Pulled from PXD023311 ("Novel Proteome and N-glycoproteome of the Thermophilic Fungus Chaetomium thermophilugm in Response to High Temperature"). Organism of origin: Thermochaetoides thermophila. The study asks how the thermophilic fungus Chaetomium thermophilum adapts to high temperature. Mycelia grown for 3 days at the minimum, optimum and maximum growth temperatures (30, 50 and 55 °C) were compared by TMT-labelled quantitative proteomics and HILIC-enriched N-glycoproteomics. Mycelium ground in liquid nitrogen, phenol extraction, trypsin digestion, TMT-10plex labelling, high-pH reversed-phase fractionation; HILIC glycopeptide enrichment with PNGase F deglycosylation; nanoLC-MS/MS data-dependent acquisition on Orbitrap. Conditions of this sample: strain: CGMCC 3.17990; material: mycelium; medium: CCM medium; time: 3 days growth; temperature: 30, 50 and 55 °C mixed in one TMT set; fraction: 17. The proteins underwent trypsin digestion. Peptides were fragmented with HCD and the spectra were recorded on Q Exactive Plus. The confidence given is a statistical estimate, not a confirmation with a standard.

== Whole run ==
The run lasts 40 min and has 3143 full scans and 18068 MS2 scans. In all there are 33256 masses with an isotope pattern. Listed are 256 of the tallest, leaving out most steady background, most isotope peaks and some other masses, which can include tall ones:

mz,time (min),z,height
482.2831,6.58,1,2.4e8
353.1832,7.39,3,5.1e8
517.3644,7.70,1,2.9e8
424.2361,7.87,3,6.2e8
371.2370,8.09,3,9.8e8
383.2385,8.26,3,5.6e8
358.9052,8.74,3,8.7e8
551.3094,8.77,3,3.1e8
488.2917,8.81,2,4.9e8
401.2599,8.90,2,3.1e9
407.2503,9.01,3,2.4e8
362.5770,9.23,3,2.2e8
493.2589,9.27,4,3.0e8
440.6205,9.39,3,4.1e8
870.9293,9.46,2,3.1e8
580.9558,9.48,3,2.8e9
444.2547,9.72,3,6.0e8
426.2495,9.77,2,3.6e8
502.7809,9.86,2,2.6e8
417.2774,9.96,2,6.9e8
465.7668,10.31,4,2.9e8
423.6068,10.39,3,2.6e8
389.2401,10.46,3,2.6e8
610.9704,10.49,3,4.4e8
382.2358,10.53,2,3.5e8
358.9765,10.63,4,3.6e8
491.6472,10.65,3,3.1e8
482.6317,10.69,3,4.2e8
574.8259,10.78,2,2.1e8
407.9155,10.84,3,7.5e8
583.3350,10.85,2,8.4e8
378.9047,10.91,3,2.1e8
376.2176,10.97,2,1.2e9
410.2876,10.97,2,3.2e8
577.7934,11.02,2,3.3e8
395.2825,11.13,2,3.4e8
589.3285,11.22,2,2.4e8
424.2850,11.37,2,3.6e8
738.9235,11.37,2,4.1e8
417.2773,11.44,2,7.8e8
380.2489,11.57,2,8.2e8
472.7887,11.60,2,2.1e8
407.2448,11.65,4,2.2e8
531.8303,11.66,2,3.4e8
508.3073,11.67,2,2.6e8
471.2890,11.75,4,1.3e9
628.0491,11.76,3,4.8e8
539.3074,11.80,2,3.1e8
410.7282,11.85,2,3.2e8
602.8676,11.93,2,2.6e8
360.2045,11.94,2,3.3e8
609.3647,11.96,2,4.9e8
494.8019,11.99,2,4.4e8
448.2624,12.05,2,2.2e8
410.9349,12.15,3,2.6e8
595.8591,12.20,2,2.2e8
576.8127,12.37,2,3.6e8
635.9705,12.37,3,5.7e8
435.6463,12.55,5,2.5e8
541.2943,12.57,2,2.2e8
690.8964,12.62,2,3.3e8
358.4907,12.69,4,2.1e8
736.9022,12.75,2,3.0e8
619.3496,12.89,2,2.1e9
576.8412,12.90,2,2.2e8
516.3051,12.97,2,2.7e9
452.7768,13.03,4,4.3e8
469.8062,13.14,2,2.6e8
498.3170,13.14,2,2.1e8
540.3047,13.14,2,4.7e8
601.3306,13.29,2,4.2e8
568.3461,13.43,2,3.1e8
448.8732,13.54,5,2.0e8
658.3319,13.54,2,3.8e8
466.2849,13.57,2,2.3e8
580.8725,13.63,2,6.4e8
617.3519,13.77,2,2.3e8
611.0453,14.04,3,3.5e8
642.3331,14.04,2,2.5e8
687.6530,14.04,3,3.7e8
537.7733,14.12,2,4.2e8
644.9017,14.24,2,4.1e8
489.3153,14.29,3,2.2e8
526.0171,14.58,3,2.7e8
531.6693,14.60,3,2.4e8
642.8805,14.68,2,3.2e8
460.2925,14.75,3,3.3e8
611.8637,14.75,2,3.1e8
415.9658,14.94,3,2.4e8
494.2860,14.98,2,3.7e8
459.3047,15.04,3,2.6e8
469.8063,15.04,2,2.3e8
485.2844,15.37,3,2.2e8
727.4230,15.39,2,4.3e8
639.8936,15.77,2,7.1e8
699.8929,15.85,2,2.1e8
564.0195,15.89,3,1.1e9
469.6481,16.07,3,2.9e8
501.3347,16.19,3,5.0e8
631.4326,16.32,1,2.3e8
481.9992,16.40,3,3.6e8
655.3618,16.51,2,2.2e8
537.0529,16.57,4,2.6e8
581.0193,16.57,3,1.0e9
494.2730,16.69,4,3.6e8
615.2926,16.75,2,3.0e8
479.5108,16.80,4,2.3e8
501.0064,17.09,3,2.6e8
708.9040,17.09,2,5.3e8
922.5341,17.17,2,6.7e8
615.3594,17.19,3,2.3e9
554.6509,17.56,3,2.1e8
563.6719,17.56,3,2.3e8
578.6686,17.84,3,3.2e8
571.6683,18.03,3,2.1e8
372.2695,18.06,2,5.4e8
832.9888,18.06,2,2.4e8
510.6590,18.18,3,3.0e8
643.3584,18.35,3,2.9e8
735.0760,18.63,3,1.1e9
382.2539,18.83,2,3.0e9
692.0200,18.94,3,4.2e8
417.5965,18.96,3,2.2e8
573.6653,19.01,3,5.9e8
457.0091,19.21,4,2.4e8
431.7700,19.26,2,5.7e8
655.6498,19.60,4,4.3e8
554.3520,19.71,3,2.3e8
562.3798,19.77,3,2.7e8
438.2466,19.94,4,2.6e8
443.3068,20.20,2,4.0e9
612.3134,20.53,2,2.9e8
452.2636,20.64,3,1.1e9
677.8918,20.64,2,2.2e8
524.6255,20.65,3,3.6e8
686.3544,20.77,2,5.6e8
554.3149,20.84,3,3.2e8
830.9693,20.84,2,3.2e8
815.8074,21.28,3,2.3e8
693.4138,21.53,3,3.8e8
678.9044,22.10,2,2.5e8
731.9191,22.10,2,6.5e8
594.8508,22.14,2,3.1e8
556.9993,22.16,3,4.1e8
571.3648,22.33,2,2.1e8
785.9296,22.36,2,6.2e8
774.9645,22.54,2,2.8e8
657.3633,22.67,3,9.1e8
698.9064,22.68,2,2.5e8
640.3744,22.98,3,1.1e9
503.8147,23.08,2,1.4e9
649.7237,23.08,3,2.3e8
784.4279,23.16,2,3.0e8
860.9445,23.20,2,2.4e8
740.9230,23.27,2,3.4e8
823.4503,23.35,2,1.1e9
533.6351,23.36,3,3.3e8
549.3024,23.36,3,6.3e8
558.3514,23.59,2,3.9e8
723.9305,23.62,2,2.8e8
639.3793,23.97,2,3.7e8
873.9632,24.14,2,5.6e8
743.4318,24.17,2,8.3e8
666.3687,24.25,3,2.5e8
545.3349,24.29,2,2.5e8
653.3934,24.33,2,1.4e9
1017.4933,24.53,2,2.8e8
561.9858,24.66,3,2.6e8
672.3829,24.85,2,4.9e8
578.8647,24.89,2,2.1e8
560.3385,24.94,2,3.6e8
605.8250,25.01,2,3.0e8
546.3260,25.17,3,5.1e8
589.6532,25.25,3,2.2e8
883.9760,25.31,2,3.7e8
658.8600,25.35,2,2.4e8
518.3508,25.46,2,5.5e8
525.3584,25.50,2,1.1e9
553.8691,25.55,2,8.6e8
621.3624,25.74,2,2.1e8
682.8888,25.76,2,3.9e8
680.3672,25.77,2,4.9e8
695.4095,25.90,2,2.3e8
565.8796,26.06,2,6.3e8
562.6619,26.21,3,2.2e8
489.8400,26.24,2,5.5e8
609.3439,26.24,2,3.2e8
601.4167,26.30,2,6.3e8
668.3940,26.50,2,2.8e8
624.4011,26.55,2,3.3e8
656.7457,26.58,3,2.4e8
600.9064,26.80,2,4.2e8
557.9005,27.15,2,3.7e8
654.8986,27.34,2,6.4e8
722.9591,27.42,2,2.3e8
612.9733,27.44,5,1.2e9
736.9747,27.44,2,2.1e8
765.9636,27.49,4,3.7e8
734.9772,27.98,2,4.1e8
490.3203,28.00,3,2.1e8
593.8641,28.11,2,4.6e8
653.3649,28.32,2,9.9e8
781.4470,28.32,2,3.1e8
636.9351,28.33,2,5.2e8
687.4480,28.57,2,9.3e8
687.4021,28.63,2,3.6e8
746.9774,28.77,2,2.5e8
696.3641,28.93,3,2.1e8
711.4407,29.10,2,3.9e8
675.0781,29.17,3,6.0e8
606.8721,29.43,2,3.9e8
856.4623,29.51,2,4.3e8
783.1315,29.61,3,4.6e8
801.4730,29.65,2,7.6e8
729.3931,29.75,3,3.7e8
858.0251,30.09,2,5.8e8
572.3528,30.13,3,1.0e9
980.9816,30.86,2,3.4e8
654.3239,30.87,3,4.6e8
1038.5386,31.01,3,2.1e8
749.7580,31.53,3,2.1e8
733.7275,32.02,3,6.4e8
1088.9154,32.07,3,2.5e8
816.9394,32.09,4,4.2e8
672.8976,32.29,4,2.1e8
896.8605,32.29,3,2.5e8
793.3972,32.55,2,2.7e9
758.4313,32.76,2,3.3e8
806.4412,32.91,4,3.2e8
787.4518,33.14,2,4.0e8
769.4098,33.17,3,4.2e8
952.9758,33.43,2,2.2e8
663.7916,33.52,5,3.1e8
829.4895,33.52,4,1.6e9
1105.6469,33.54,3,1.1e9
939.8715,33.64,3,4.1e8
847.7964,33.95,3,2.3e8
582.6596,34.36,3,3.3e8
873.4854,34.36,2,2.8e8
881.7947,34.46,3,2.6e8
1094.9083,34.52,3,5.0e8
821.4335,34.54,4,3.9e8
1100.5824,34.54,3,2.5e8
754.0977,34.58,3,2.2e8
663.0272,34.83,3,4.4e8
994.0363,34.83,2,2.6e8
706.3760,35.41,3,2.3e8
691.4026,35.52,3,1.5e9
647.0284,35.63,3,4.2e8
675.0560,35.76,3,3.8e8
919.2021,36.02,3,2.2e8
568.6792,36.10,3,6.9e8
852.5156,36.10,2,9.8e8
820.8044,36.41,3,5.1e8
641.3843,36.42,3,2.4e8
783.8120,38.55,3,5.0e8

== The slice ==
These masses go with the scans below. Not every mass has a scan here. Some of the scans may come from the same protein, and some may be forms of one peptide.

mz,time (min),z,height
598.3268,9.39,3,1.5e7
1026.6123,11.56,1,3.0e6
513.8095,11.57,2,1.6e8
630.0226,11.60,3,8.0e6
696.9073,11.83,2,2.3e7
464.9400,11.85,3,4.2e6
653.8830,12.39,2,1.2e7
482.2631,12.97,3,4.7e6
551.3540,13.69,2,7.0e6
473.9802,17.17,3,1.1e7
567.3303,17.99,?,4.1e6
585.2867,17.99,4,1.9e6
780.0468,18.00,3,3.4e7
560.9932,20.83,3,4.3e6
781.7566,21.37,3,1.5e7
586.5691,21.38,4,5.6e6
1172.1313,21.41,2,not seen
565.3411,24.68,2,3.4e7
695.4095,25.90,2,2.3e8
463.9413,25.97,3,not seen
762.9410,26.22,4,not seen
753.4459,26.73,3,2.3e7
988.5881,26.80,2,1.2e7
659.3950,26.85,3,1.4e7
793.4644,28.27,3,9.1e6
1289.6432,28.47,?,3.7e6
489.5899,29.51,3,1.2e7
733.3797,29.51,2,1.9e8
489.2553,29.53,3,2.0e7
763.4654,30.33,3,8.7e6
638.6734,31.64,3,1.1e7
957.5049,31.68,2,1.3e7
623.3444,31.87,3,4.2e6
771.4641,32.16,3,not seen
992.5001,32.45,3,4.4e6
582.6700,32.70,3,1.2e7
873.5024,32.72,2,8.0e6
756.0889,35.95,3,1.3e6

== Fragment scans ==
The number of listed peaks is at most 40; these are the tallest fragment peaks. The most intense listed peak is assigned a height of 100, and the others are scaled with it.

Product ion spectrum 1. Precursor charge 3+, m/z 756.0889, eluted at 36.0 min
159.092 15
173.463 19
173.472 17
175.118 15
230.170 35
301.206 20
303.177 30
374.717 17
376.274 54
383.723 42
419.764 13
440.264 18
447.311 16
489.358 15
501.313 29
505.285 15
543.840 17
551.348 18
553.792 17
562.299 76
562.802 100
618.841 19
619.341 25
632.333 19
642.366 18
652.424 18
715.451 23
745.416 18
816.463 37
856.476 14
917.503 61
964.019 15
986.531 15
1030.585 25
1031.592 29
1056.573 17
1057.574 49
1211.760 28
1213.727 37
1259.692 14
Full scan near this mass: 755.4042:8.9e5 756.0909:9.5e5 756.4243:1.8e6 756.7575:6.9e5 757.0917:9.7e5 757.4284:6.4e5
First choice: [+229.1629]-ALHSQIEDLLTALSELQR
Assignment confidence: secure, 99%
Peak labels: 175.118: y1; 230.170: whole tag; 301.206: b1; 303.177: y2; 374.717: b5-H2O(2+); 383.723: b5(2+); 440.264: b6(2+); 551.348: b3; 562.299: b8(2+); 562.802: b8(2+) M+1; 618.841: b9(2+); 619.341: b9(2+) M+1; 632.333: y5; 745.416: y6; 917.503: y8; 1030.585: y9; 1031.592: y9 M+1

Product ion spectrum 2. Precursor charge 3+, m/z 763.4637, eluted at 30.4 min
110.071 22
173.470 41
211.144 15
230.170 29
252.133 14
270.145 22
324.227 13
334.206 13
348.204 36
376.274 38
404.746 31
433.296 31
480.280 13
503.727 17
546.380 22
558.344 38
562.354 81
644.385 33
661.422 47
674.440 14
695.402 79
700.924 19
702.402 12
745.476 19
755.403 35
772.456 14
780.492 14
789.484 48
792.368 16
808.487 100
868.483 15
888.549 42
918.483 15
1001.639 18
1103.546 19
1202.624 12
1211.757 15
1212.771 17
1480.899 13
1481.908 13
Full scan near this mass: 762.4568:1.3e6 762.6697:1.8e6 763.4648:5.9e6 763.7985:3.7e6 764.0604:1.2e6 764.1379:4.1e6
First choice: [+229.1629]-VTQHIPATPLLVQVWK[+229.1629]
Assignment confidence: secure, 99%
Peak labels: 110.071: Imm-H; 211.144: internal IP; 230.170: whole tag; 252.133: internal PAT-H2O; 270.145: internal PAT; 324.227: internal PLL; 348.204: b4(2+); 376.274: y1; 404.746: b5(2+); 480.280: b7-NH3(2+); 558.344: b3; 562.354: y2; 644.385: b10(2+); 661.422: y3; 695.402: b4; 700.924: b11(2+); 772.456: y4-NH3; 780.492: a5; 789.484: y4; 808.487: b5; 888.549: y5; 1001.639: y6; 1480.899: y11; 1481.908: b12-H2O

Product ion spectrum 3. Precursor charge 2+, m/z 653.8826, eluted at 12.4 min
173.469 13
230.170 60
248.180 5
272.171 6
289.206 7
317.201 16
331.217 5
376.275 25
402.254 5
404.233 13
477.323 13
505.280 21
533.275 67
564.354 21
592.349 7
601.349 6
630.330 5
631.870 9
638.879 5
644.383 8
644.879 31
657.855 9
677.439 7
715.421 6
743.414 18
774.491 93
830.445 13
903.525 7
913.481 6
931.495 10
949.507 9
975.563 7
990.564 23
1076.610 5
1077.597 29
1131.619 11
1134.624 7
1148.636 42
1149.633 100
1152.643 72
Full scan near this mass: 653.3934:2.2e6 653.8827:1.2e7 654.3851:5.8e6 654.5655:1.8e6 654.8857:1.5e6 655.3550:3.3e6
First choice: [+229.1629]-SSEPLSTK[+229.1629]
Assignment confidence: secure, 99%
Peak labels: 230.170: whole tag; 289.206: a1; 317.201: b1; 376.275: y1; 404.233: b2; 477.323: y2; 505.280: a3; 533.275: b3; 564.354: y3; 630.330: b4; 644.879: parent-H2O(2+); 677.439: y4; 715.421: a5; 743.414: b5; 774.491: y5; 830.445: b6; 903.525: y6; 913.481: b7-H2O; 931.495: b7; 990.564: y7

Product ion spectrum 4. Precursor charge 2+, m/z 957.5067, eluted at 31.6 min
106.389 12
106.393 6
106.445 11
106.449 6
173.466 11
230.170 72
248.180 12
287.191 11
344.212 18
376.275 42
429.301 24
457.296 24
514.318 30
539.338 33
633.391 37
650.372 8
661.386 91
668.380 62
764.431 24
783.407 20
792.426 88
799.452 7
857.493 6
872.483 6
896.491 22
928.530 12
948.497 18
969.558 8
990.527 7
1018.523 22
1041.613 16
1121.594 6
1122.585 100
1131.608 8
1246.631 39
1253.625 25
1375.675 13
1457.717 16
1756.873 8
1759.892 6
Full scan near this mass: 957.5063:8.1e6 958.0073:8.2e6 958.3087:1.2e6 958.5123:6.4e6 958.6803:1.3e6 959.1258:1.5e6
First choice: [+229.1629]-GGLGFMPELDEYK[+229.1629]
Assignment confidence: secure, 99%
Peak labels: 230.170: whole tag; 287.191: b1; 344.212: b2; 376.275: y1; 429.301: a3; 457.296: b3; 514.318: b4; 539.338: y2; 633.391: a5; 650.372: y3-H2O; 661.386: b5; 668.380: y3; 764.431: a6; 783.407: y4; 792.426: b6; 896.491: y5; 948.497: parent-H2O(2+); 990.527: a8; 1018.523: b8; 1122.585: y7; 1131.608: b9; 1246.631: b10; 1253.625: y8; 1375.675: b11; 1457.717: y10

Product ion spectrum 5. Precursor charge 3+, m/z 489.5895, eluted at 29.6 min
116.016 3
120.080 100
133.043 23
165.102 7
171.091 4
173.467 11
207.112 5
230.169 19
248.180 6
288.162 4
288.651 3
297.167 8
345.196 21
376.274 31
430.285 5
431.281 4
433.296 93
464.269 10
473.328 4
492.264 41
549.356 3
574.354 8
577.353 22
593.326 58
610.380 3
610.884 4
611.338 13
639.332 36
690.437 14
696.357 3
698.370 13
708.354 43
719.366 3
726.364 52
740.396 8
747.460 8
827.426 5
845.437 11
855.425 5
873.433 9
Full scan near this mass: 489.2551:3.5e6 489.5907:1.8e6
First choice: [+229.1629]-DFFSFC[+57.0215]GK[+229.1629] selected as M+1
Assignment confidence: secure, 99%
Peak labels: 120.080: Imm-F; 133.043: Imm-C(cam); 230.169: whole tag; 288.651: y3-NH3(2+); 297.167: y3(2+); 345.196: b1; 376.274: y1; 433.296: y2; 464.269: a2; 492.264: b2; 593.326: y3; 611.338: a3; 639.332: b3; 698.370: a4; 708.354: b4-H2O; 726.364: b4; 740.396: y4; 827.426: y5; 845.437: a5; 855.425: b5-H2O; 873.433: b5

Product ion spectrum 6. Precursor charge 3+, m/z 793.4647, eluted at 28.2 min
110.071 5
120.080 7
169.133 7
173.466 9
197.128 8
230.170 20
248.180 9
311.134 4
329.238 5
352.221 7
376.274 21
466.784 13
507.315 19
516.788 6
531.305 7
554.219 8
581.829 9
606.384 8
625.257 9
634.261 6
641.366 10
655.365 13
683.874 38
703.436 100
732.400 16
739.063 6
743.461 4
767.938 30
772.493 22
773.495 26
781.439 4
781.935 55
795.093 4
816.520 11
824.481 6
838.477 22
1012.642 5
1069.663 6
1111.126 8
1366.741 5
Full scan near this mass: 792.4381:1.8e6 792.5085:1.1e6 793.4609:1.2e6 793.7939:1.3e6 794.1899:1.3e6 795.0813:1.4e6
First choice: [+229.1629]-VMK[+229.1629]DETFGPVIPVMK[+229.1629]
Assignment confidence: secure, 99%
Peak labels: 120.080: Imm-F; 169.133: internal PV-CO; 197.128: internal PV; 230.170: whole tag; 329.238: b1; 352.221: y4(2+); 376.274: y1; 466.784: b4(2+); 507.315: y2; 531.305: b5(2+); 581.829: b6(2+); 606.384: y3; 655.365: b7(2+); 683.874: b8(2+); 703.436: y4; 732.400: b9(2+); 781.935: b10(2+); 816.520: y5; 838.477: b11(2+); 1012.642: y7; 1069.663: y8; 1366.741: b8

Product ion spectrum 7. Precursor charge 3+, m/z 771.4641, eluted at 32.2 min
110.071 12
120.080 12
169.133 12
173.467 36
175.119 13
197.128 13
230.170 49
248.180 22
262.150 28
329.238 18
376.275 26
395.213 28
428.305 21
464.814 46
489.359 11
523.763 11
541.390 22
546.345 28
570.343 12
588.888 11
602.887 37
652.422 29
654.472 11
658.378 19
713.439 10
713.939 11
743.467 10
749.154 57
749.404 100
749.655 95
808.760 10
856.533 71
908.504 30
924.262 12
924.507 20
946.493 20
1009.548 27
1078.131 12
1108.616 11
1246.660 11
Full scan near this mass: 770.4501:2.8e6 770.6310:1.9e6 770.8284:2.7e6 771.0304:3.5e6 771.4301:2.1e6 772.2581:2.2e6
First choice: [+229.1629]-LK[+229.1629]LDYIVTGGW[+31.9898]SLK[+229.1629]
Assignment confidence: probable, 85%
Also possible: another sequence or form, outside chance, 15%
Peak labels: 230.170: whole tag; 376.275: y1; 464.814: b4(2+); 489.359: y2; 546.345: b5(2+); 602.887: b6(2+); 652.422: b7(2+); 908.504: y6; 1009.548: y7; 1108.616: y8

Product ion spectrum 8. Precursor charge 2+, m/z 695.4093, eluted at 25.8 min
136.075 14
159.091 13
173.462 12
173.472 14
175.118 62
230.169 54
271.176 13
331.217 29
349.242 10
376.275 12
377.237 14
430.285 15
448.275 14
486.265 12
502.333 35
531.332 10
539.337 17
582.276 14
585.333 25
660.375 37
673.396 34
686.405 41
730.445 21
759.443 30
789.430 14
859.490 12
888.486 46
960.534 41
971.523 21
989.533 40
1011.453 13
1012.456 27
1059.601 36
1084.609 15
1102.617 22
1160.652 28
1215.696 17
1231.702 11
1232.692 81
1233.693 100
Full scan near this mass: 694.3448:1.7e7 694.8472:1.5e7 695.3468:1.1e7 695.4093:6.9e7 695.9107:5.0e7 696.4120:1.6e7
First choice: [+229.1629]-TVTEVETLIR
Assignment confidence: secure, 99%
Peak labels: 175.118: y1; 230.169: whole tag; 271.176: y2-NH3; 331.217: b1; 430.285: b2; 502.333: y4; 531.332: b3; 660.375: b4; 686.405: parent-H2O(2+); 730.445: y6; 759.443: b5; 859.490: y7; 888.486: b6; 960.534: y8; 971.523: b7-H2O; 989.533: b7; 1059.601: y9; 1084.609: b8-H2O; 1102.617: b8; 1215.696: b9

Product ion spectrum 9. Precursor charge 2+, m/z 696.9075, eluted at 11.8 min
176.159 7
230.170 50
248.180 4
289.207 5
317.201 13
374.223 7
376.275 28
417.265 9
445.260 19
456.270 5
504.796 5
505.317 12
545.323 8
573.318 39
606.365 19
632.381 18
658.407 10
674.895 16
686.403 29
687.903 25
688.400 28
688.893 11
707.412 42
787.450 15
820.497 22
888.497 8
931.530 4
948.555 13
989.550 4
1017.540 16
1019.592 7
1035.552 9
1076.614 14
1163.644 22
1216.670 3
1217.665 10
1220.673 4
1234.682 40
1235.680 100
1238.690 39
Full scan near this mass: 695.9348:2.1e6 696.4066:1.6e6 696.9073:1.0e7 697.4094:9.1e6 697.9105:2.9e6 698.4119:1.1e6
First choice: [+229.1629]-SGAQITTEK[+229.1629]
Assignment confidence: secure, 99%
Peak labels: 230.170: whole tag; 289.207: a1; 317.201: b1; 374.223: b2; 376.275: y1; 417.265: a3; 445.260: b3; 505.317: y2; 545.323: a4; 573.318: b4; 606.365: y3; 658.407: a5; 686.403: b5; 687.903: parent-H2O(2+); 688.400: parent-NH3(2+); 707.412: y4; 787.450: b6; 820.497: y5; 888.497: b7; 931.530: y6-NH3; 948.555: y6; 989.550: a8; 1017.540: b8; 1019.592: y7; 1076.614: y8

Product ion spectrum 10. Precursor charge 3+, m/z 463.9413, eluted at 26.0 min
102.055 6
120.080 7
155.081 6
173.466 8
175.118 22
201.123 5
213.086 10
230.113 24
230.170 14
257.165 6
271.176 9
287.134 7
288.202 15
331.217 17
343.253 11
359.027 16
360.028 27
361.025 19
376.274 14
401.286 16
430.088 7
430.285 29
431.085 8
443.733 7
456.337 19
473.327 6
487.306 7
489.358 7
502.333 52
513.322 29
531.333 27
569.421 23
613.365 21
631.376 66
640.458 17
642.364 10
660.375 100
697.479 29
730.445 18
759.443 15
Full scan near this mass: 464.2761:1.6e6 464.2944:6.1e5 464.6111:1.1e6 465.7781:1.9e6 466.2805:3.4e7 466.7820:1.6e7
The same neutral mass as scan 8, in a different charge state and at about the same time. The peaks in common include that scan's b1, b2, b3, b4, b5, y1, y4 and y6.
First choice: [+229.1629]-TVTEVETLIR
Assignment confidence: secure, 99%
Peak labels: 102.055: Imm-E; 175.118: y1; 201.123: internal VT; 230.170: whole tag; 271.176: y2-NH3; 288.202: y2; 331.217: b1; 401.286: y3; 430.285: b2; 502.333: y4; 513.322: b3-H2O; 531.333: b3; 613.365: y5-H2O; 631.376: y5; 642.364: b4-H2O; 660.375: b4; 730.445: y6; 759.443: b5

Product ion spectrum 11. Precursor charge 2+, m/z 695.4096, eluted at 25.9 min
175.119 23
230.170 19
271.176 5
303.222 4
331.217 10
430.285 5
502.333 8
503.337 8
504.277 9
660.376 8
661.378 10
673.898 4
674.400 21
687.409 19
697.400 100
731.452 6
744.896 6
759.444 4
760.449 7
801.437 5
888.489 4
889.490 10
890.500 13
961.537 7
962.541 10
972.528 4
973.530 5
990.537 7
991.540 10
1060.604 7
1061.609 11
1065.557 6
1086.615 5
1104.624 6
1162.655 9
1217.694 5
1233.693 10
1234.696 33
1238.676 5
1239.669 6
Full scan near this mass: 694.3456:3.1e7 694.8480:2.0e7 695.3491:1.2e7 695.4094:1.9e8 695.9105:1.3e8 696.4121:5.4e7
The same precursor as scan 8 and at about the same time. Shared peaks include that scan's b1, b2, b4, b5, b6, y1 and y4.
First choice: [+229.1629]-TVTEVETLIR
Assignment confidence: secure, 99%
Peak labels: 175.119: y1; 230.170: whole tag; 271.176: y2-NH3; 303.222: a1; 331.217: b1; 430.285: b2; 502.333: y4; 503.337: a3; 660.376: b4; 731.452: a5; 759.444: b5; 888.489: b6

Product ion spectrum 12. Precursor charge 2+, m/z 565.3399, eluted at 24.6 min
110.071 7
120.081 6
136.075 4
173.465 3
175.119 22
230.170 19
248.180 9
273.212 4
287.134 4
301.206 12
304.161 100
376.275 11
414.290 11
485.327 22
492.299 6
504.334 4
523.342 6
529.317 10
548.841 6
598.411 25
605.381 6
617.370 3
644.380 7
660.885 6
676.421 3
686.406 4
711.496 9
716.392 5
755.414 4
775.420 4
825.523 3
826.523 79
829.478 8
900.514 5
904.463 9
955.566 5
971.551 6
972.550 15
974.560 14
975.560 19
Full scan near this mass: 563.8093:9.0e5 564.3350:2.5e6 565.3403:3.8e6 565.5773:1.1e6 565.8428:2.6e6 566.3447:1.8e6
First choice: [+229.1629]-ALAILDER
Assignment confidence: secure, 99%
Peak labels: 175.119: y1; 230.170: whole tag; 273.212: a1; 287.134: y2-NH3; 301.206: b1; 304.161: y2; 414.290: b2; 485.327: b3; 598.411: b4; 711.496: b5; 716.392: y6; 826.523: b6; 829.478: y7; 955.566: b7
Looks chimeric with: [+229.1629]-TAIEMELATQK[+229.1629], 3+, precursor 564.99. Ions: 376.275: y1; 504.334: y2; 605.381: y3; 644.380: b4; 676.421: y4; 775.420: b5; 904.463: b6

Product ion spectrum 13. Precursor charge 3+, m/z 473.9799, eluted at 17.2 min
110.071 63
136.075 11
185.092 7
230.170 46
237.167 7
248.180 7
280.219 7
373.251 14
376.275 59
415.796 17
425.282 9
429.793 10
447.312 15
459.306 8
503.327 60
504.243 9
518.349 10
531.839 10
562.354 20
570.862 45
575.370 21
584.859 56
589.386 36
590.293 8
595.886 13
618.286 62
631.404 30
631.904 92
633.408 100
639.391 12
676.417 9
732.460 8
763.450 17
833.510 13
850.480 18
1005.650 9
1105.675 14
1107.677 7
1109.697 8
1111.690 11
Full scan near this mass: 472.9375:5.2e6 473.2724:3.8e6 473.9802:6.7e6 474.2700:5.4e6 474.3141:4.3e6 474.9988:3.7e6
First choice: [+229.1629]-K[+229.1629]IAMAAK[+229.1629]
Assignment confidence: favoured, 70%
Also possible: another sequence or form, outside chance, 30%
Peak labels: 230.170: whole tag; 376.275: y1; 447.312: y2; 518.349: y3; 833.510: y6

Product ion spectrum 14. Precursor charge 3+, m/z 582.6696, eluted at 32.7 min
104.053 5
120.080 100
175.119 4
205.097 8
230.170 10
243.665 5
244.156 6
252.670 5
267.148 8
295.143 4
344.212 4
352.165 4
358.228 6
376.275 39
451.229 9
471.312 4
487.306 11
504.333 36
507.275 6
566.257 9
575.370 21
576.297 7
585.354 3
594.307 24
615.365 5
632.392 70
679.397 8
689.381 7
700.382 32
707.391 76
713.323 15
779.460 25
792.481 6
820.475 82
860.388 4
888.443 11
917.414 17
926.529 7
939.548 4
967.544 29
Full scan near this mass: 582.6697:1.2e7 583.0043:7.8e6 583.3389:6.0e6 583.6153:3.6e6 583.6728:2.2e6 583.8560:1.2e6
First choice: [+229.1629]-NYSLLFFGAQK[+229.1629]
Assignment confidence: secure, 99%
Peak labels: 120.080: Imm-F; 205.097: internal FG; 230.170: whole tag; 244.156: y2-NH3(2+); 252.670: y2(2+); 267.148: internal FF-CO; 295.143: internal FF; 344.212: b1; 352.165: internal FFG; 376.275: y1; 487.306: y2-NH3; 504.333: y2; 507.275: b2; 575.370: y3; 576.297: b3-H2O; 594.307: b3; 615.365: y4-NH3; 632.392: y4; 679.397: a4; 689.381: b4-H2O; 707.391: b4; 779.460: y5; 792.481: a5; 820.475: b5; 926.529: y6; 939.548: a6; 967.544: b6

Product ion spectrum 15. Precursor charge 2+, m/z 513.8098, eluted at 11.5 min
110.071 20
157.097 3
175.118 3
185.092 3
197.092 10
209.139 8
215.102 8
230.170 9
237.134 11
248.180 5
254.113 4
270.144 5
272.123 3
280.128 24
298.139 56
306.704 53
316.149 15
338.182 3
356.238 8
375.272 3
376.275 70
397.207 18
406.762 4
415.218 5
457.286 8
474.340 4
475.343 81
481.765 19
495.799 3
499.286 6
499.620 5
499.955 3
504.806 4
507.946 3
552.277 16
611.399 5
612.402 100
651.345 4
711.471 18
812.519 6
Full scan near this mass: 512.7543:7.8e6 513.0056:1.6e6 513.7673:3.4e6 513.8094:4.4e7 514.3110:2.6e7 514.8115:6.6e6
First choice: [+42.0106]-ATTVHVK[+229.1629]
Assignment confidence: secure, 99%
Peak labels: 110.071: Imm-H; 197.092: b2-H2O; 209.139: internal VH-CO; 215.102: b2; 230.170: whole tag; 237.134: internal VH; 298.139: b3-H2O; 316.149: b3; 338.182: internal TVH; 356.238: y4(2+); 376.275: y1; 397.207: b4-H2O; 406.762: y5(2+); 415.218: b4; 457.286: y6(2+); 475.343: y2; 504.806: parent-H2O(2+); 552.277: b5; 612.402: y3; 651.345: b6; 711.471: y4; 812.519: y5

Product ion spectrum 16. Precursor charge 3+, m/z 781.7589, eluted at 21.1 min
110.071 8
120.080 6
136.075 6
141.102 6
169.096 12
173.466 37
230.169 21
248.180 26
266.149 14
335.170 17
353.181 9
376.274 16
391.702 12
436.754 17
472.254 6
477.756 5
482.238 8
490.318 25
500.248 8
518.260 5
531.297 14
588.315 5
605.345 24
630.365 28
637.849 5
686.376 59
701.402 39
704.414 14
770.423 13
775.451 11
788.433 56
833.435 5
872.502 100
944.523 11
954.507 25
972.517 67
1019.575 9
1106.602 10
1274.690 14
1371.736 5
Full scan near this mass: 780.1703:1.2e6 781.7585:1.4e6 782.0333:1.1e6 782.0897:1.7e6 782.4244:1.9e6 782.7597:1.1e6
First choice: [+229.1629]-ETAVASPSPPASFPAVDNK[+229.1629]
Assignment confidence: secure, 99%
Peak labels: 120.080: Imm-F; 141.102: internal PA-CO; 169.096: internal PA; 230.169: whole tag; 266.149: internal PPA; 353.181: internal SPPA; 376.274: y1; 436.754: y6(2+); 490.318: y2; 500.248: internal PPASF; 531.297: b3; 588.315: y3-NH3; 605.345: y3; 630.365: b4; 637.849: y10(2+); 686.376: y11(2+); 701.402: b5; 704.414: y4; 770.423: b6-H2O; 775.451: y5; 788.433: b6; 872.502: y6; 944.523: a8; 954.507: b8-H2O; 972.517: b8; 1019.575: y7; 1106.602: y8; 1274.690: y10; 1371.736: y11

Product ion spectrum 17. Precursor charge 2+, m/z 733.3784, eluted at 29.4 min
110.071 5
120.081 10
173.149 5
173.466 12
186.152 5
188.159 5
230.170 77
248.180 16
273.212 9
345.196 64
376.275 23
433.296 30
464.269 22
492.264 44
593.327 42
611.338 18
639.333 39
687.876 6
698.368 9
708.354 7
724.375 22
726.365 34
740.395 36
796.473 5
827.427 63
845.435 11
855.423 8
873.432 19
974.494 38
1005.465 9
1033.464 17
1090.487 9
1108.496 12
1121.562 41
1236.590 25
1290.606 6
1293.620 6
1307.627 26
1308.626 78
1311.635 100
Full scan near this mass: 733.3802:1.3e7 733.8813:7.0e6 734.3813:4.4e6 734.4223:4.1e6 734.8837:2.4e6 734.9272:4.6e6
First choice: [+229.1629]-DFFSFC[+57.0215]GK[+229.1629]
Assignment confidence: secure, 99%
Peak labels: 120.081: Imm-F; 230.170: whole tag; 345.196: b1; 376.275: y1; 433.296: y2; 464.269: a2; 492.264: b2; 593.327: y3; 611.338: a3; 639.333: b3; 698.368: a4; 708.354: b4-H2O; 724.375: parent-H2O(2+); 726.365: b4; 740.395: y4; 827.427: y5; 845.435: a5; 855.423: b5-H2O; 873.432: b5; 974.494: y6; 1005.465: a6; 1033.464: b6; 1090.487: b7; 1121.562: y7

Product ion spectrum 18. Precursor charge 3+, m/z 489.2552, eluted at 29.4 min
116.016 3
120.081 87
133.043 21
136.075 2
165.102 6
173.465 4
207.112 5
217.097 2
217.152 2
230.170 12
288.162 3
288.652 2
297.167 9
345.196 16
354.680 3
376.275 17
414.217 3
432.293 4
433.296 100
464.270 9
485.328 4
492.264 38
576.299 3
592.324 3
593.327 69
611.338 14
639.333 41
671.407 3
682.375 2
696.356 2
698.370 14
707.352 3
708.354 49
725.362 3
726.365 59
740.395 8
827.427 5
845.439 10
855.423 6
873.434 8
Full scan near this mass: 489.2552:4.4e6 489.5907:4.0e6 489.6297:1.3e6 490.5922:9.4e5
The same neutral mass as scan 17, in a different charge state and at about the same time. Shared peaks include scan 17's b3, b4, b5, y1, y2, y3, y4 and y5.
First choice: [+229.1629]-DFFSFC[+57.0215]GK[+229.1629]
Assignment confidence: secure, 99%
Peak labels: 120.081: Imm-F; 133.043: Imm-C(cam); 217.152: y2(2+); 230.170: whole tag; 288.652: y3-NH3(2+); 297.167: y3(2+); 345.196: b1; 376.275: y1; 414.217: y5(2+); 433.296: y2; 464.270: a2; 492.264: b2; 576.299: y3-NH3; 593.327: y3; 611.338: a3; 639.333: b3; 698.370: a4; 708.354: b4-H2O; 726.365: b4; 740.395: y4; 827.427: y5; 845.439: a5; 855.423: b5-H2O; 873.434: b5

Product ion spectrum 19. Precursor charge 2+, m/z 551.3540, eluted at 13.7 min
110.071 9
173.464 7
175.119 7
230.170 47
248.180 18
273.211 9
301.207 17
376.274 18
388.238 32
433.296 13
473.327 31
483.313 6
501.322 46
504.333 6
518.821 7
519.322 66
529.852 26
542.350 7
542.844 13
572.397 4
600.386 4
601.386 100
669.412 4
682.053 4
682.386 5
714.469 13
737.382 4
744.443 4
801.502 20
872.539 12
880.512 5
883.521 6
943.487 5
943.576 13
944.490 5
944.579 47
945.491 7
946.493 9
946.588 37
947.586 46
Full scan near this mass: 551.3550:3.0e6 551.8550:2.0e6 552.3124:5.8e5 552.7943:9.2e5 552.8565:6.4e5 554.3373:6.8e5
First choice: [+229.1629]-ASLPAGK[+229.1629]
Assignment confidence: secure, 99%
Peak labels: 230.170: whole tag; 273.211: a1; 301.207: b1; 376.274: y1; 388.238: b2; 433.296: y2; 473.327: a3; 483.313: b3-H2O; 501.322: b3; 504.333: y3; 542.350: parent-H2O(2+); 542.844: parent-NH3(2+); 601.386: y4; 669.412: b5; 714.469: y5; 801.502: y6

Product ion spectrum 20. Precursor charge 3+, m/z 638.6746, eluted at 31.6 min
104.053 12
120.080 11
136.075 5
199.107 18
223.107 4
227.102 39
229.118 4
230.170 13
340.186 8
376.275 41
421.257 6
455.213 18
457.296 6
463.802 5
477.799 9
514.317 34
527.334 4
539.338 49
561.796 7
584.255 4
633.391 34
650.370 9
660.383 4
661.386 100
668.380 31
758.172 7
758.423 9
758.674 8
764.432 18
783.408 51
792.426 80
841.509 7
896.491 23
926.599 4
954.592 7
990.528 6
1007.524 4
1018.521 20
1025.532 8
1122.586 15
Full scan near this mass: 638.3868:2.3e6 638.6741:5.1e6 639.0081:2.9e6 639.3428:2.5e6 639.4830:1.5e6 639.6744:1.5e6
Same neutral mass as scan 4, at another charge and at about the same time. Shared peaks include scan 4's b6, b8, y1, y2, y3, y4, y5 and y7.
First choice: [+229.1629]-GGLGFMPELDEYK[+229.1629]
Assignment confidence: secure, 99%
Peak labels: 104.053: Imm-M; 120.080: Imm-F; 136.075: Imm-Y; 199.107: internal PE-CO; 227.102: internal PE; 229.118: internal LD; 230.170: whole tag; 340.186: internal PEL; 376.275: y1; 455.213: internal PELD; 457.296: b3; 514.317: b4; 539.338: y2; 561.796: y7(2+); 584.255: internal PELDE; 633.391: a5; 650.370: y3-H2O; 661.386: b5; 668.380: y3; 764.432: a6; 783.408: y4; 792.426: b6; 896.491: y5; 990.528: a8; 1007.524: y6-H2O; 1018.521: b8; 1025.532: y6; 1122.586: y7

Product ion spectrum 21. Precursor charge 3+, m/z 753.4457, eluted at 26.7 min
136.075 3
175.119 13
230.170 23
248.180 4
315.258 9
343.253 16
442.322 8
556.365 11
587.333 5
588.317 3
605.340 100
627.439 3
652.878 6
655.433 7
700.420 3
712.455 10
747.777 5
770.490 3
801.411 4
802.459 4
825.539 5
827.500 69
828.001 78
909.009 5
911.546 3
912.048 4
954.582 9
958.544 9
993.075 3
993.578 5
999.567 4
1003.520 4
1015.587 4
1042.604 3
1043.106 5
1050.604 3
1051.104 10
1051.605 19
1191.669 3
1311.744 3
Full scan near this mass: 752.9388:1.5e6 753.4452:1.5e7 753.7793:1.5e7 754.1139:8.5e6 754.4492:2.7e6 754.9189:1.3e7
First choice: [+229.1629]-IVNVGLELGGK[+229.1629]DPAYVR
Assignment confidence: secure, 99%
Peak labels: 136.075: Imm-Y; 175.119: y1; 230.170: whole tag; 315.258: a1; 343.253: b1; 442.322: b2; 556.365: b3; 587.333: y9-H2O(2+); 588.317: y5-NH3; 605.340: y5; 627.439: a4; 652.878: y10(2+); 655.433: b4; 712.455: b5; 747.777: parent-NH3(3+); 802.459: y13(2+); 825.539: b6; 827.500: b12(2+); 828.001: b12(2+) M+1; 909.009: y15(2+); 911.546: b14(2+); 912.048: b14(2+) M+1; 954.582: b7; 958.544: y16(2+); 993.075: b15(2+); 993.578: b15(2+) M+1; 1042.604: b16(2+); 1043.106: b16(2+) M+1; 1191.669: y9

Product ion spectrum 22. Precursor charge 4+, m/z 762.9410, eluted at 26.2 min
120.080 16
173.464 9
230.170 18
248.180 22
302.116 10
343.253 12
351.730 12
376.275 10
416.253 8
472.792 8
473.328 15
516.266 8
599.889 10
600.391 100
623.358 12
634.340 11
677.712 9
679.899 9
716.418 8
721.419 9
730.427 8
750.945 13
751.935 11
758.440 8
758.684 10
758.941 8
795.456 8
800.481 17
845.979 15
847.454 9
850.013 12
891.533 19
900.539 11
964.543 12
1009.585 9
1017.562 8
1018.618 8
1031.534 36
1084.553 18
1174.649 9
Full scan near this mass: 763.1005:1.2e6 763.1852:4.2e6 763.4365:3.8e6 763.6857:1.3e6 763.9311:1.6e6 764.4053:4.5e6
First choice: [+229.1629]-K[+229.1629]DELATELTVQMGRPIAYTPK[+229.1629]
Assignment confidence: secure, 99%
Peak labels: 230.170: whole tag; 351.730: b2(2+); 376.275: y1; 416.253: b3(2+); 472.792: b4(2+); 473.328: y2; 623.358: b7(2+); 677.712: b14(3+); 679.899: b8(2+); 721.419: b9-H2O(2+); 730.427: b9(2+); 758.440: parent-H2O(4+); 758.684: parent-NH3(4+); 758.941: parent-NH3(4+) M+1; 795.456: y12(2+); 845.979: y13(2+); 1017.562: y16(2+); 1018.618: y7

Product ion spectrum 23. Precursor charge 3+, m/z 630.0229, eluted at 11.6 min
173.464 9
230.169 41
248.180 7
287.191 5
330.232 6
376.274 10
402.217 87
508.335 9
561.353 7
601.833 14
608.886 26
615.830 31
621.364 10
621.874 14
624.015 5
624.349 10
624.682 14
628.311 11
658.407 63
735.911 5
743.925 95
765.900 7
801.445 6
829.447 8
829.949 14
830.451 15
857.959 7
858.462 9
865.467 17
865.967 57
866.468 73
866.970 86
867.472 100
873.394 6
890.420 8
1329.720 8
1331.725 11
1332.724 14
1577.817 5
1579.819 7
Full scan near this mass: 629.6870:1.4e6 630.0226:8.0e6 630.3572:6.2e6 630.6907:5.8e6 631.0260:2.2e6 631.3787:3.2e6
First choice: [+229.1629]-GDPEMNK[+229.1629]PGQK[+229.1629]
Assignment confidence: secure, 99%
Peak labels: 230.169: whole tag; 287.191: b1; 376.274: y1; 402.217: b2; 508.335: y5(2+); 561.353: y3; 615.830: b7(2+); 624.015: parent-H2O(3+); 624.349: parent-NH3(3+); 624.682: parent-NH3(3+) M+1; 628.311: b4; 658.407: y4; 743.925: y9(2+); 829.447: internal PEMNK[+229.1629]; 873.394: b6

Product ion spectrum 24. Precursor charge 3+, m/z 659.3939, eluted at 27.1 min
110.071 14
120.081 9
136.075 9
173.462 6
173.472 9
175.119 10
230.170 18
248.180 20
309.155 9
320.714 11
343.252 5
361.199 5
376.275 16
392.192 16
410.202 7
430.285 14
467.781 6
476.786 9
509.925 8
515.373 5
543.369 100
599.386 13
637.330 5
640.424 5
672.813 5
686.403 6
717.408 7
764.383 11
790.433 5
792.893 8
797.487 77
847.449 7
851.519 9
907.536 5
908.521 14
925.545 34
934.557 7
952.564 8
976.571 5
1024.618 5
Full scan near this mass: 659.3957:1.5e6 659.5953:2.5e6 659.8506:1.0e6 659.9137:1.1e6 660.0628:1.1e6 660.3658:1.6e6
First choice: [+229.1629]-SLLPPNTVQPTPTLLR
Assignment confidence: secure, 99%
Peak labels: 175.119: y1; 230.170: whole tag; 309.155: internal PPN; 410.202: internal PPNT; 430.285: b2; 515.373: a3; 543.369: b3; 599.386: y5; 637.330: internal PPNTVQ; 640.424: b4; 717.408: y13(2+); 797.487: y7; 851.519: b6; 907.536: y8-H2O; 908.521: y8-NH3; 925.545: y8; 934.557: b7-H2O; 952.564: b7; 1024.618: y9

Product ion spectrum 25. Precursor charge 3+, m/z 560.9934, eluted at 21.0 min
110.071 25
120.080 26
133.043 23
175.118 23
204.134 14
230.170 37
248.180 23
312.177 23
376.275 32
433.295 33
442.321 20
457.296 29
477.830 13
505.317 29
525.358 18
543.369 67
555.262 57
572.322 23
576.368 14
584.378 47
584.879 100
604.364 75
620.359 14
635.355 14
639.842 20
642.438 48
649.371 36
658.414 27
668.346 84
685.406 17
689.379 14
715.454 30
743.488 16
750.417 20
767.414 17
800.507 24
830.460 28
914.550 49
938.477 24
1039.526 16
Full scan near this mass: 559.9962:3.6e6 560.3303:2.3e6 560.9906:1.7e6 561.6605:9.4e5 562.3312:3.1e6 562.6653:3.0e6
First choice: [+229.1629]-VLTVTGNVLNEHR
Assignment confidence: probable, 90%
Peak labels: 110.071: Imm-H; 175.118: y1; 230.170: whole tag; 312.177: y2; 442.321: b2; 525.358: b3-H2O; 543.369: b3; 555.262: y4; 642.438: b4; 668.346: y5; 743.488: b5; 767.414: y6; 800.507: b6; 914.550: b7; 938.477: y8; 1039.526: y9

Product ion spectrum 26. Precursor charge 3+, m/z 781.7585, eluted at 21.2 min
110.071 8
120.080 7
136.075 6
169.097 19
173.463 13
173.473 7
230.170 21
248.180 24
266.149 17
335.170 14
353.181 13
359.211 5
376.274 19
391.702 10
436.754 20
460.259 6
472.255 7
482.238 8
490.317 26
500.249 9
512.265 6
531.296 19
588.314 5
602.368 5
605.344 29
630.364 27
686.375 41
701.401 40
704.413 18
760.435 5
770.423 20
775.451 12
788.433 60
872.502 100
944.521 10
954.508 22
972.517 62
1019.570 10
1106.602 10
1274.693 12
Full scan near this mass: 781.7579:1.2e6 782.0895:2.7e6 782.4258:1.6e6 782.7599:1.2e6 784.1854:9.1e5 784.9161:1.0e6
The same precursor as scan 16 and at about the same time. The peaks in common include that scan's y4, y5, y6, y6(2+), y7, y8, y10 and y11(2+).
First choice: [+229.1629]-ETAVASPSPPASFPAVDNK[+229.1629]
Assignment confidence: secure, 99%
Peak labels: 120.080: Imm-F; 169.097: internal PA; 230.170: whole tag; 266.149: internal PPA; 353.181: internal SPPA; 359.211: b1; 376.274: y1; 436.754: y6(2+); 460.259: b2; 490.317: y2; 500.249: internal PPASF; 531.296: b3; 588.314: y3-NH3; 602.368: a4; 605.344: y3; 630.364: b4; 686.375: y11(2+); 701.401: b5; 704.413: y4; 760.435: a6; 770.423: b6-H2O; 775.451: y5; 788.433: b6; 872.502: y6; 944.521: a8; 954.508: b8-H2O; 972.517: b8; 1019.570: y7; 1106.602: y8; 1274.693: y10

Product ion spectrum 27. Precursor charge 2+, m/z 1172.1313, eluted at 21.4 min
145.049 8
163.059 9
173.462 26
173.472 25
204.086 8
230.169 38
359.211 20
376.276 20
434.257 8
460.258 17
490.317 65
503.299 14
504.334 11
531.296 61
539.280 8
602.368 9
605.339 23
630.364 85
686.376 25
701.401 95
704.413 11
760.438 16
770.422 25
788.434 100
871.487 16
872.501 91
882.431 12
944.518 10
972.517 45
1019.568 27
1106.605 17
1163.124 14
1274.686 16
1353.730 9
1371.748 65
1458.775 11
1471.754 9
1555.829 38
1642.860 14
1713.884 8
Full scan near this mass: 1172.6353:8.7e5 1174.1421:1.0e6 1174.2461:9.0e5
Same neutral mass as scan 26, in a different charge state and at about the same time. Shared peaks include that scan's y2, y3, y4, y6, y7, y8, y10 and y11(2+).
First choice: [+229.1629]-ETAVASPSPPASFPAVDNK[+229.1629]
Assignment confidence: secure, 99%
Peak labels: 230.169: whole tag; 359.211: b1; 376.276: y1; 460.258: b2; 490.317: y2; 503.299: a3; 531.296: b3; 602.368: a4; 605.339: y3; 630.364: b4; 686.376: y11(2+); 701.401: b5; 704.413: y4; 760.438: a6; 770.422: b6-H2O; 788.434: b6; 872.501: y6; 944.518: a8; 972.517: b8; 1019.568: y7; 1106.605: y8; 1163.124: parent-H2O(2+); 1274.686: y10; 1353.730: y11-H2O; 1371.748: y11; 1458.775: y12; 1471.754: b13; 1555.829: y13; 1642.860: y14; 1713.884: y15

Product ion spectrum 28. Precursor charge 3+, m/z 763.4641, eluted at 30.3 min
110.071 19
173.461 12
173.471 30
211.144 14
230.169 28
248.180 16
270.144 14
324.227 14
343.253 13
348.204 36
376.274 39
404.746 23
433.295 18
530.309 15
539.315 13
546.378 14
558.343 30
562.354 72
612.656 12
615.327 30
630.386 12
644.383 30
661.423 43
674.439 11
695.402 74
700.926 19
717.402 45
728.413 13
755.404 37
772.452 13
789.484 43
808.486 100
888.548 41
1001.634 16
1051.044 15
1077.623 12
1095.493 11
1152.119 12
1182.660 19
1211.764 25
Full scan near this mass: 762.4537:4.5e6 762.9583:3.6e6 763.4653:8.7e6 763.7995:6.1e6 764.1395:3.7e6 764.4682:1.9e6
The same precursor as scan 2 and at about the same time. Recurring here: that scan's b10(2+), b11(2+), y1, y2, y3, y4, y5 and y6.
First choice: [+229.1629]-VTQHIPATPLLVQVWK[+229.1629]
Assignment confidence: secure, 99%
Peak labels: 110.071: Imm-H; 211.144: internal IP; 230.169: whole tag; 270.144: internal PAT; 324.227: internal PLL; 348.204: b4(2+); 376.274: y1; 404.746: b5(2+); 530.309: b8-H2O(2+); 539.315: b8(2+); 558.343: b3; 562.354: y2; 644.383: b10(2+); 661.423: y3; 695.402: b4; 700.926: b11(2+); 772.452: y4-NH3; 789.484: y4; 808.486: b5; 888.548: y5; 1001.634: y6; 1077.623: b8; 1211.764: y8

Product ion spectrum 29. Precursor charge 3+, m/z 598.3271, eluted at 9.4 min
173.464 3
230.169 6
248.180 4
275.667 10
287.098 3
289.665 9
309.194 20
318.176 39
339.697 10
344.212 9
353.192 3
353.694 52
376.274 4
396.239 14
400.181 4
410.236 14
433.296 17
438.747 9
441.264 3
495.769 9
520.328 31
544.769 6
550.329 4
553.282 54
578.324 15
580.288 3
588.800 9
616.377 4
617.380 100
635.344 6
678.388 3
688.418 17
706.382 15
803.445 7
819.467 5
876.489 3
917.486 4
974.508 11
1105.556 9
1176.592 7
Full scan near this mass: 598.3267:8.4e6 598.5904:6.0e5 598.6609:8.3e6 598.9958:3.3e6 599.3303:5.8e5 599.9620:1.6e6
First choice: [+229.1629]-NPHGAIGNDAPSGK[+229.1629]
Assignment confidence: secure, 99%
Peak labels: 230.169: whole tag; 287.098: internal GND; 289.665: b3(2+); 309.194: y4(2+); 318.176: b4(2+); 344.212: b1; 353.694: b5(2+); 376.274: y1; 400.181: internal IGND; 410.236: b6(2+); 433.296: y2; 438.747: b7(2+); 441.264: b2; 495.769: b8(2+); 520.328: y3; 544.769: b9-NH3(2+); 550.329: a3; 553.282: b9(2+); 578.324: b3; 580.288: b10-NH3(2+); 588.800: b10(2+); 617.380: y4; 635.344: b4; 678.388: a5; 688.418: y5; 706.382: b5; 803.445: y6; 819.467: b6; 876.489: b7; 917.486: y7; 974.508: y8; 1105.556: b9; 1176.592: b10

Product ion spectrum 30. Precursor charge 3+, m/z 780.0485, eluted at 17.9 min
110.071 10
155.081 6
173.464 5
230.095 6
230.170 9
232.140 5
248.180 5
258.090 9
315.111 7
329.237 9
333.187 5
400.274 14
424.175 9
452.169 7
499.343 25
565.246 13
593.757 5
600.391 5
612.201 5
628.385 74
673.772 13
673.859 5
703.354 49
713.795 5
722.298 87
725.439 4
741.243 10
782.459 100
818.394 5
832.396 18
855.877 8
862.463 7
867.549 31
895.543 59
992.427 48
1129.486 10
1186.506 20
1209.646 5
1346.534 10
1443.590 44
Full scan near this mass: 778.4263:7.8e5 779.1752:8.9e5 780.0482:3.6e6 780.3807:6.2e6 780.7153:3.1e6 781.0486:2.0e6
First choice: [+229.1629]-VAVEPGIPC[+57.0215]GHC[+57.0215]EPC[+57.0215]LTGR
Assignment confidence: secure, 99%
Peak labels: 110.071: Imm-H; 155.081: internal PG; 230.095: internal PC[+57.0215]-CO; 230.170: whole tag; 232.140: y2; 258.090: internal PC[+57.0215]; 315.111: internal PC[+57.0215]G; 329.237: b1; 333.187: y3; 400.274: b2; 452.169: internal PC[+57.0215]GH; 499.343: b3; 565.246: y9(2+); 593.757: y10(2+); 600.391: a4; 612.201: internal PC[+57.0215]GHC[+57.0215]; 628.385: b4; 673.772: y11(2+); 673.859: b11(2+); 703.354: y6; 722.298: y12(2+); 725.439: b5; 741.243: internal PC[+57.0215]GHC[+57.0215]E; 782.459: b6; 818.394: b13(2+); 832.396: y7; 855.877: y15(2+); 867.549: a7; 895.543: b7; 992.427: y8; 1129.486: y9; 1186.506: y10; 1209.646: b10; 1346.534: y11; 1443.590: y12

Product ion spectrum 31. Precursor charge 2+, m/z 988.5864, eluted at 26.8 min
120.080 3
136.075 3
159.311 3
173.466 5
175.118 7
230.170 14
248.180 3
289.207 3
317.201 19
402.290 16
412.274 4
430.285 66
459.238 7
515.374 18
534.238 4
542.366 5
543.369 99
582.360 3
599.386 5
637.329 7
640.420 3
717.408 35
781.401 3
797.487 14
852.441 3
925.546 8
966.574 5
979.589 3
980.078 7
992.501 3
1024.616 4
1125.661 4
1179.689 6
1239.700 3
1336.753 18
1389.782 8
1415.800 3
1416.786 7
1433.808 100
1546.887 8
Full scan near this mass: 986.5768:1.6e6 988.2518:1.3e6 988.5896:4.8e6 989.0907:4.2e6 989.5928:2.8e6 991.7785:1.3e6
Same neutral mass as scan 24, at another charge and at about the same time. Shared peaks include that scan's b3, b4, y1, y5, y7, y8, y9 and y13(2+).
First choice: [+229.1629]-SLLPPNTVQPTPTLLR
Assignment confidence: secure, 99%
Peak labels: 175.118: y1; 230.170: whole tag; 289.207: a1; 317.201: b1; 402.290: a2; 412.274: b2-H2O; 430.285: b2; 515.374: a3; 543.369: b3; 582.360: y5-NH3; 599.386: y5; 637.329: internal PPNTVQ; 640.420: b4; 717.408: y13(2+); 797.487: y7; 925.546: y8; 979.589: parent-H2O(2+); 980.078: parent-NH3(2+); 1024.616: y9; 1125.661: y10; 1179.689: b9; 1239.700: y11; 1336.753: y12; 1415.800: y13-H2O; 1416.786: y13-NH3; 1433.808: y13; 1546.887: y14

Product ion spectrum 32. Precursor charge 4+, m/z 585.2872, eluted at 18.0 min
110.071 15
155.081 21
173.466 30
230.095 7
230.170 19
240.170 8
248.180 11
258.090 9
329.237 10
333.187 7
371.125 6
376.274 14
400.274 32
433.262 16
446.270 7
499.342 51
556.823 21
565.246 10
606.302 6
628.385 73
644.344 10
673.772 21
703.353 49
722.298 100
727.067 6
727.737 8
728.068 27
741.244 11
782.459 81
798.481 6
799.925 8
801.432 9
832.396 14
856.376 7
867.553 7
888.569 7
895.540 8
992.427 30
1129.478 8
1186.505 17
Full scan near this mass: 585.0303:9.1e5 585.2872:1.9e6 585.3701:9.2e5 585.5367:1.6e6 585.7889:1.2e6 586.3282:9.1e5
The same neutral mass as scan 30, in a different charge state and at about the same time. The peaks in common include scan 30's y6, y7, y8, y9, y9(2+), y10, y11(2+) and y12(2+).
First choice: [+229.1629]-VAVEPGIPC[+57.0215]GHC[+57.0215]EPC[+57.0215]LTGR
Assignment confidence: secure, 99%
Peak labels: 110.071: Imm-H; 155.081: internal PG; 230.095: internal PC[+57.0215]-CO; 230.170: whole tag; 258.090: internal PC[+57.0215]; 329.237: b1; 333.187: y3; 400.274: b2; 446.270: y4; 499.342: b3; 565.246: y9(2+); 606.302: y5; 628.385: b4; 673.772: y11(2+); 703.353: y6; 722.298: y12(2+); 741.244: internal PC[+57.0215]GHC[+57.0215]E; 782.459: b6; 832.396: y7; 867.553: a7; 895.540: b7; 992.427: y8; 1129.478: y9; 1186.505: y10

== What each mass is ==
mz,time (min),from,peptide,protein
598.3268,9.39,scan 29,[+229.1629]-NPHGAIGNDAPSGK[+229.1629],NOT2/NOT3/NOT5 C-terminal domain-containing protein (G0S5I2)
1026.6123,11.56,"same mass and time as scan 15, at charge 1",[+42.0106]-ATTVHVK[+229.1629],RNA recognition motif-containing protein (G0S940)
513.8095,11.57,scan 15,[+42.0106]-ATTVHVK[+229.1629],RNA recognition motif-containing protein (G0S940)
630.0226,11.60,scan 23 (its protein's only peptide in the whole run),[+229.1629]-GDPEMNK[+229.1629]PGQK[+229.1629],PARP-type domain-containing protein (G0S1R7) (rests on one peptide)
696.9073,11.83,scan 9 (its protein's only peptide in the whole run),[+229.1629]-SGAQITTEK[+229.1629],Multiprotein-bridging factor 1 (G0SDD5) (rests on one peptide)
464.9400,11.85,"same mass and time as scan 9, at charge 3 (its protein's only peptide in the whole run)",[+229.1629]-SGAQITTEK[+229.1629],Multiprotein-bridging factor 1 (G0SDD5) (rests on one peptide)
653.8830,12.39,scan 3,[+229.1629]-SSEPLSTK[+229.1629],NOT2/NOT3/NOT5 C-terminal domain-containing protein (G0S5I2)
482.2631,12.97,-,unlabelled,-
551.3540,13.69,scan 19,[+229.1629]-ASLPAGK[+229.1629],Bromo domain-containing protein (G0S8N9)
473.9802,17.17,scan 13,[+229.1629]-K[+229.1629]IAMAAK[+229.1629] (uncertain),"L-arabinitol 4-dehydrogenase (G0SCT3), if the peptide is right"
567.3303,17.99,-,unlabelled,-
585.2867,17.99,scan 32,[+229.1629]-VAVEPGIPC[+57.0215]GHC[+57.0215]EPC[+57.0215]LTGR,L-arabinitol 4-dehydrogenase (G0SCT3)
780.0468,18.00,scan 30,[+229.1629]-VAVEPGIPC[+57.0215]GHC[+57.0215]EPC[+57.0215]LTGR,L-arabinitol 4-dehydrogenase (G0SCT3)
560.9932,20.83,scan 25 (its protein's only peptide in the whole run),[+229.1629]-VLTVTGNVLNEHR,ATP-dependent DNA helicase II subunit 2 (G0S5X9) (rests on one peptide)
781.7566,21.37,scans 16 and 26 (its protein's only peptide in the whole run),[+229.1629]-ETAVASPSPPASFPAVDNK[+229.1629],CDP-diacylglycerol--serine O-phosphatidyltransferase (G0SB42) (rests on one peptide)
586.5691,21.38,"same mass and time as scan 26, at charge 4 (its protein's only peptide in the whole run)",[+229.1629]-ETAVASPSPPASFPAVDNK[+229.1629],CDP-diacylglycerol--serine O-phosphatidyltransferase (G0SB42) (rests on one peptide)
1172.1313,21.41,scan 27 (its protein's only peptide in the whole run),[+229.1629]-ETAVASPSPPASFPAVDNK[+229.1629],CDP-diacylglycerol--serine O-phosphatidyltransferase (G0SB42) (rests on one peptide)
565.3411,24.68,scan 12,[+229.1629]-ALAILDER,aldehyde dehydrogenase (NAD(+)) (G0S486)
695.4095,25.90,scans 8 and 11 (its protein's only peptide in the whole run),[+229.1629]-TVTEVETLIR,Uncharacterized protein (G0S8P4) (rests on one peptide)
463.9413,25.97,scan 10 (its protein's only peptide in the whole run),[+229.1629]-TVTEVETLIR,Uncharacterized protein (G0S8P4) (rests on one peptide)
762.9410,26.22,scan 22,[+229.1629]-K[+229.1629]DELATELTVQMGRPIAYTPK[+229.1629],aldehyde dehydrogenase (NAD(+)) (G0S486)
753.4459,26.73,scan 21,[+229.1629]-IVNVGLELGGK[+229.1629]DPAYVR,aldehyde dehydrogenase (NAD(+)) (G0S486)
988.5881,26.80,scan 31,[+229.1629]-SLLPPNTVQPTPTLLR,phosphoserine transaminase (G0S7H2)
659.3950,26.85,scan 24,[+229.1629]-SLLPPNTVQPTPTLLR,phosphoserine transaminase (G0S7H2)
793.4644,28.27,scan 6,[+229.1629]-VMK[+229.1629]DETFGPVIPVMK[+229.1629],aldehyde dehydrogenase (NAD(+)) (G0S486)
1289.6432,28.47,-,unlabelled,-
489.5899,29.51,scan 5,[+229.1629]-DFFSFC[+57.0215]GK[+229.1629] selected as M+1,RNA recognition motif-containing protein (G0S940)
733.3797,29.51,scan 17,[+229.1629]-DFFSFC[+57.0215]GK[+229.1629],RNA recognition motif-containing protein (G0S940)
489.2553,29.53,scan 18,[+229.1629]-DFFSFC[+57.0215]GK[+229.1629],RNA recognition motif-containing protein (G0S940)
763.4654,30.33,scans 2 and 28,[+229.1629]-VTQHIPATPLLVQVWK[+229.1629],Bromo domain-containing protein (G0S8N9)
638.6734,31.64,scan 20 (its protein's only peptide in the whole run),[+229.1629]-GGLGFMPELDEYK[+229.1629],"Succinate dehydrogenase assembly factor 2, mitochondrial (G0SDI2) (rests on one peptide)"
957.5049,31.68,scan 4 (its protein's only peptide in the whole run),[+229.1629]-GGLGFMPELDEYK[+229.1629],"Succinate dehydrogenase assembly factor 2, mitochondrial (G0SDI2) (rests on one peptide)"
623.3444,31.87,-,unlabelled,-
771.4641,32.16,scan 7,[+229.1629]-LK[+229.1629]LDYIVTGGW[+31.9898]SLK[+229.1629],phosphoserine transaminase (G0S7H2)
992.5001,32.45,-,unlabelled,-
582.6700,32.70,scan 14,[+229.1629]-NYSLLFFGAQK[+229.1629],phosphoserine transaminase (G0S7H2)
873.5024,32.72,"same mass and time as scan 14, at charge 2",[+229.1629]-NYSLLFFGAQK[+229.1629],phosphoserine transaminase (G0S7H2)
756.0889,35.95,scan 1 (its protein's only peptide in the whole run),[+229.1629]-ALHSQIEDLLTALSELQR,Rab-GAP TBC domain-containing protein (G0S8M3) (rests on one peptide)

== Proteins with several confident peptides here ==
- Scans 2, 19 and 28: 2 peptides of Bromo domain-containing protein (CTHT_0038800, G0S8N9, Chaetomium thermophilum). These scans cover residues 154-169 and 289-295 of its 441 residues.
- Scans 3 and 29: 2 peptides of NOT2/NOT3/NOT5 C-terminal domain-containing protein (CTHT_0033050, G0S5I2, Chaetomium thermophilum). These scans cover residues 156-169 and 227-234 of its 367 residues.
- Scans 5, 15, 17 and 18: 2 peptides of RNA recognition motif-containing protein (CTHT_0044440, G0S940, Chaetomium thermophilum). These scans cover residues 2-8 and 21-28 of its 266 residues.
- Scans 6, 12, 21 and 22: 4 peptides of aldehyde dehydrogenase (NAD(+)) (CTHT_0031090, G0S486, Chaetomium thermophilum). These scans cover residues 56-84, 226-242 and 363-377 of its 466 residues.
- Scans 7, 14, 24 and 31: 3 peptides of phosphoserine transaminase (CTHT_0028130, G0S7H2, Chaetomium thermophilum). These scans cover residues 128-141, 235-245 and 260-275 of its 427 residues.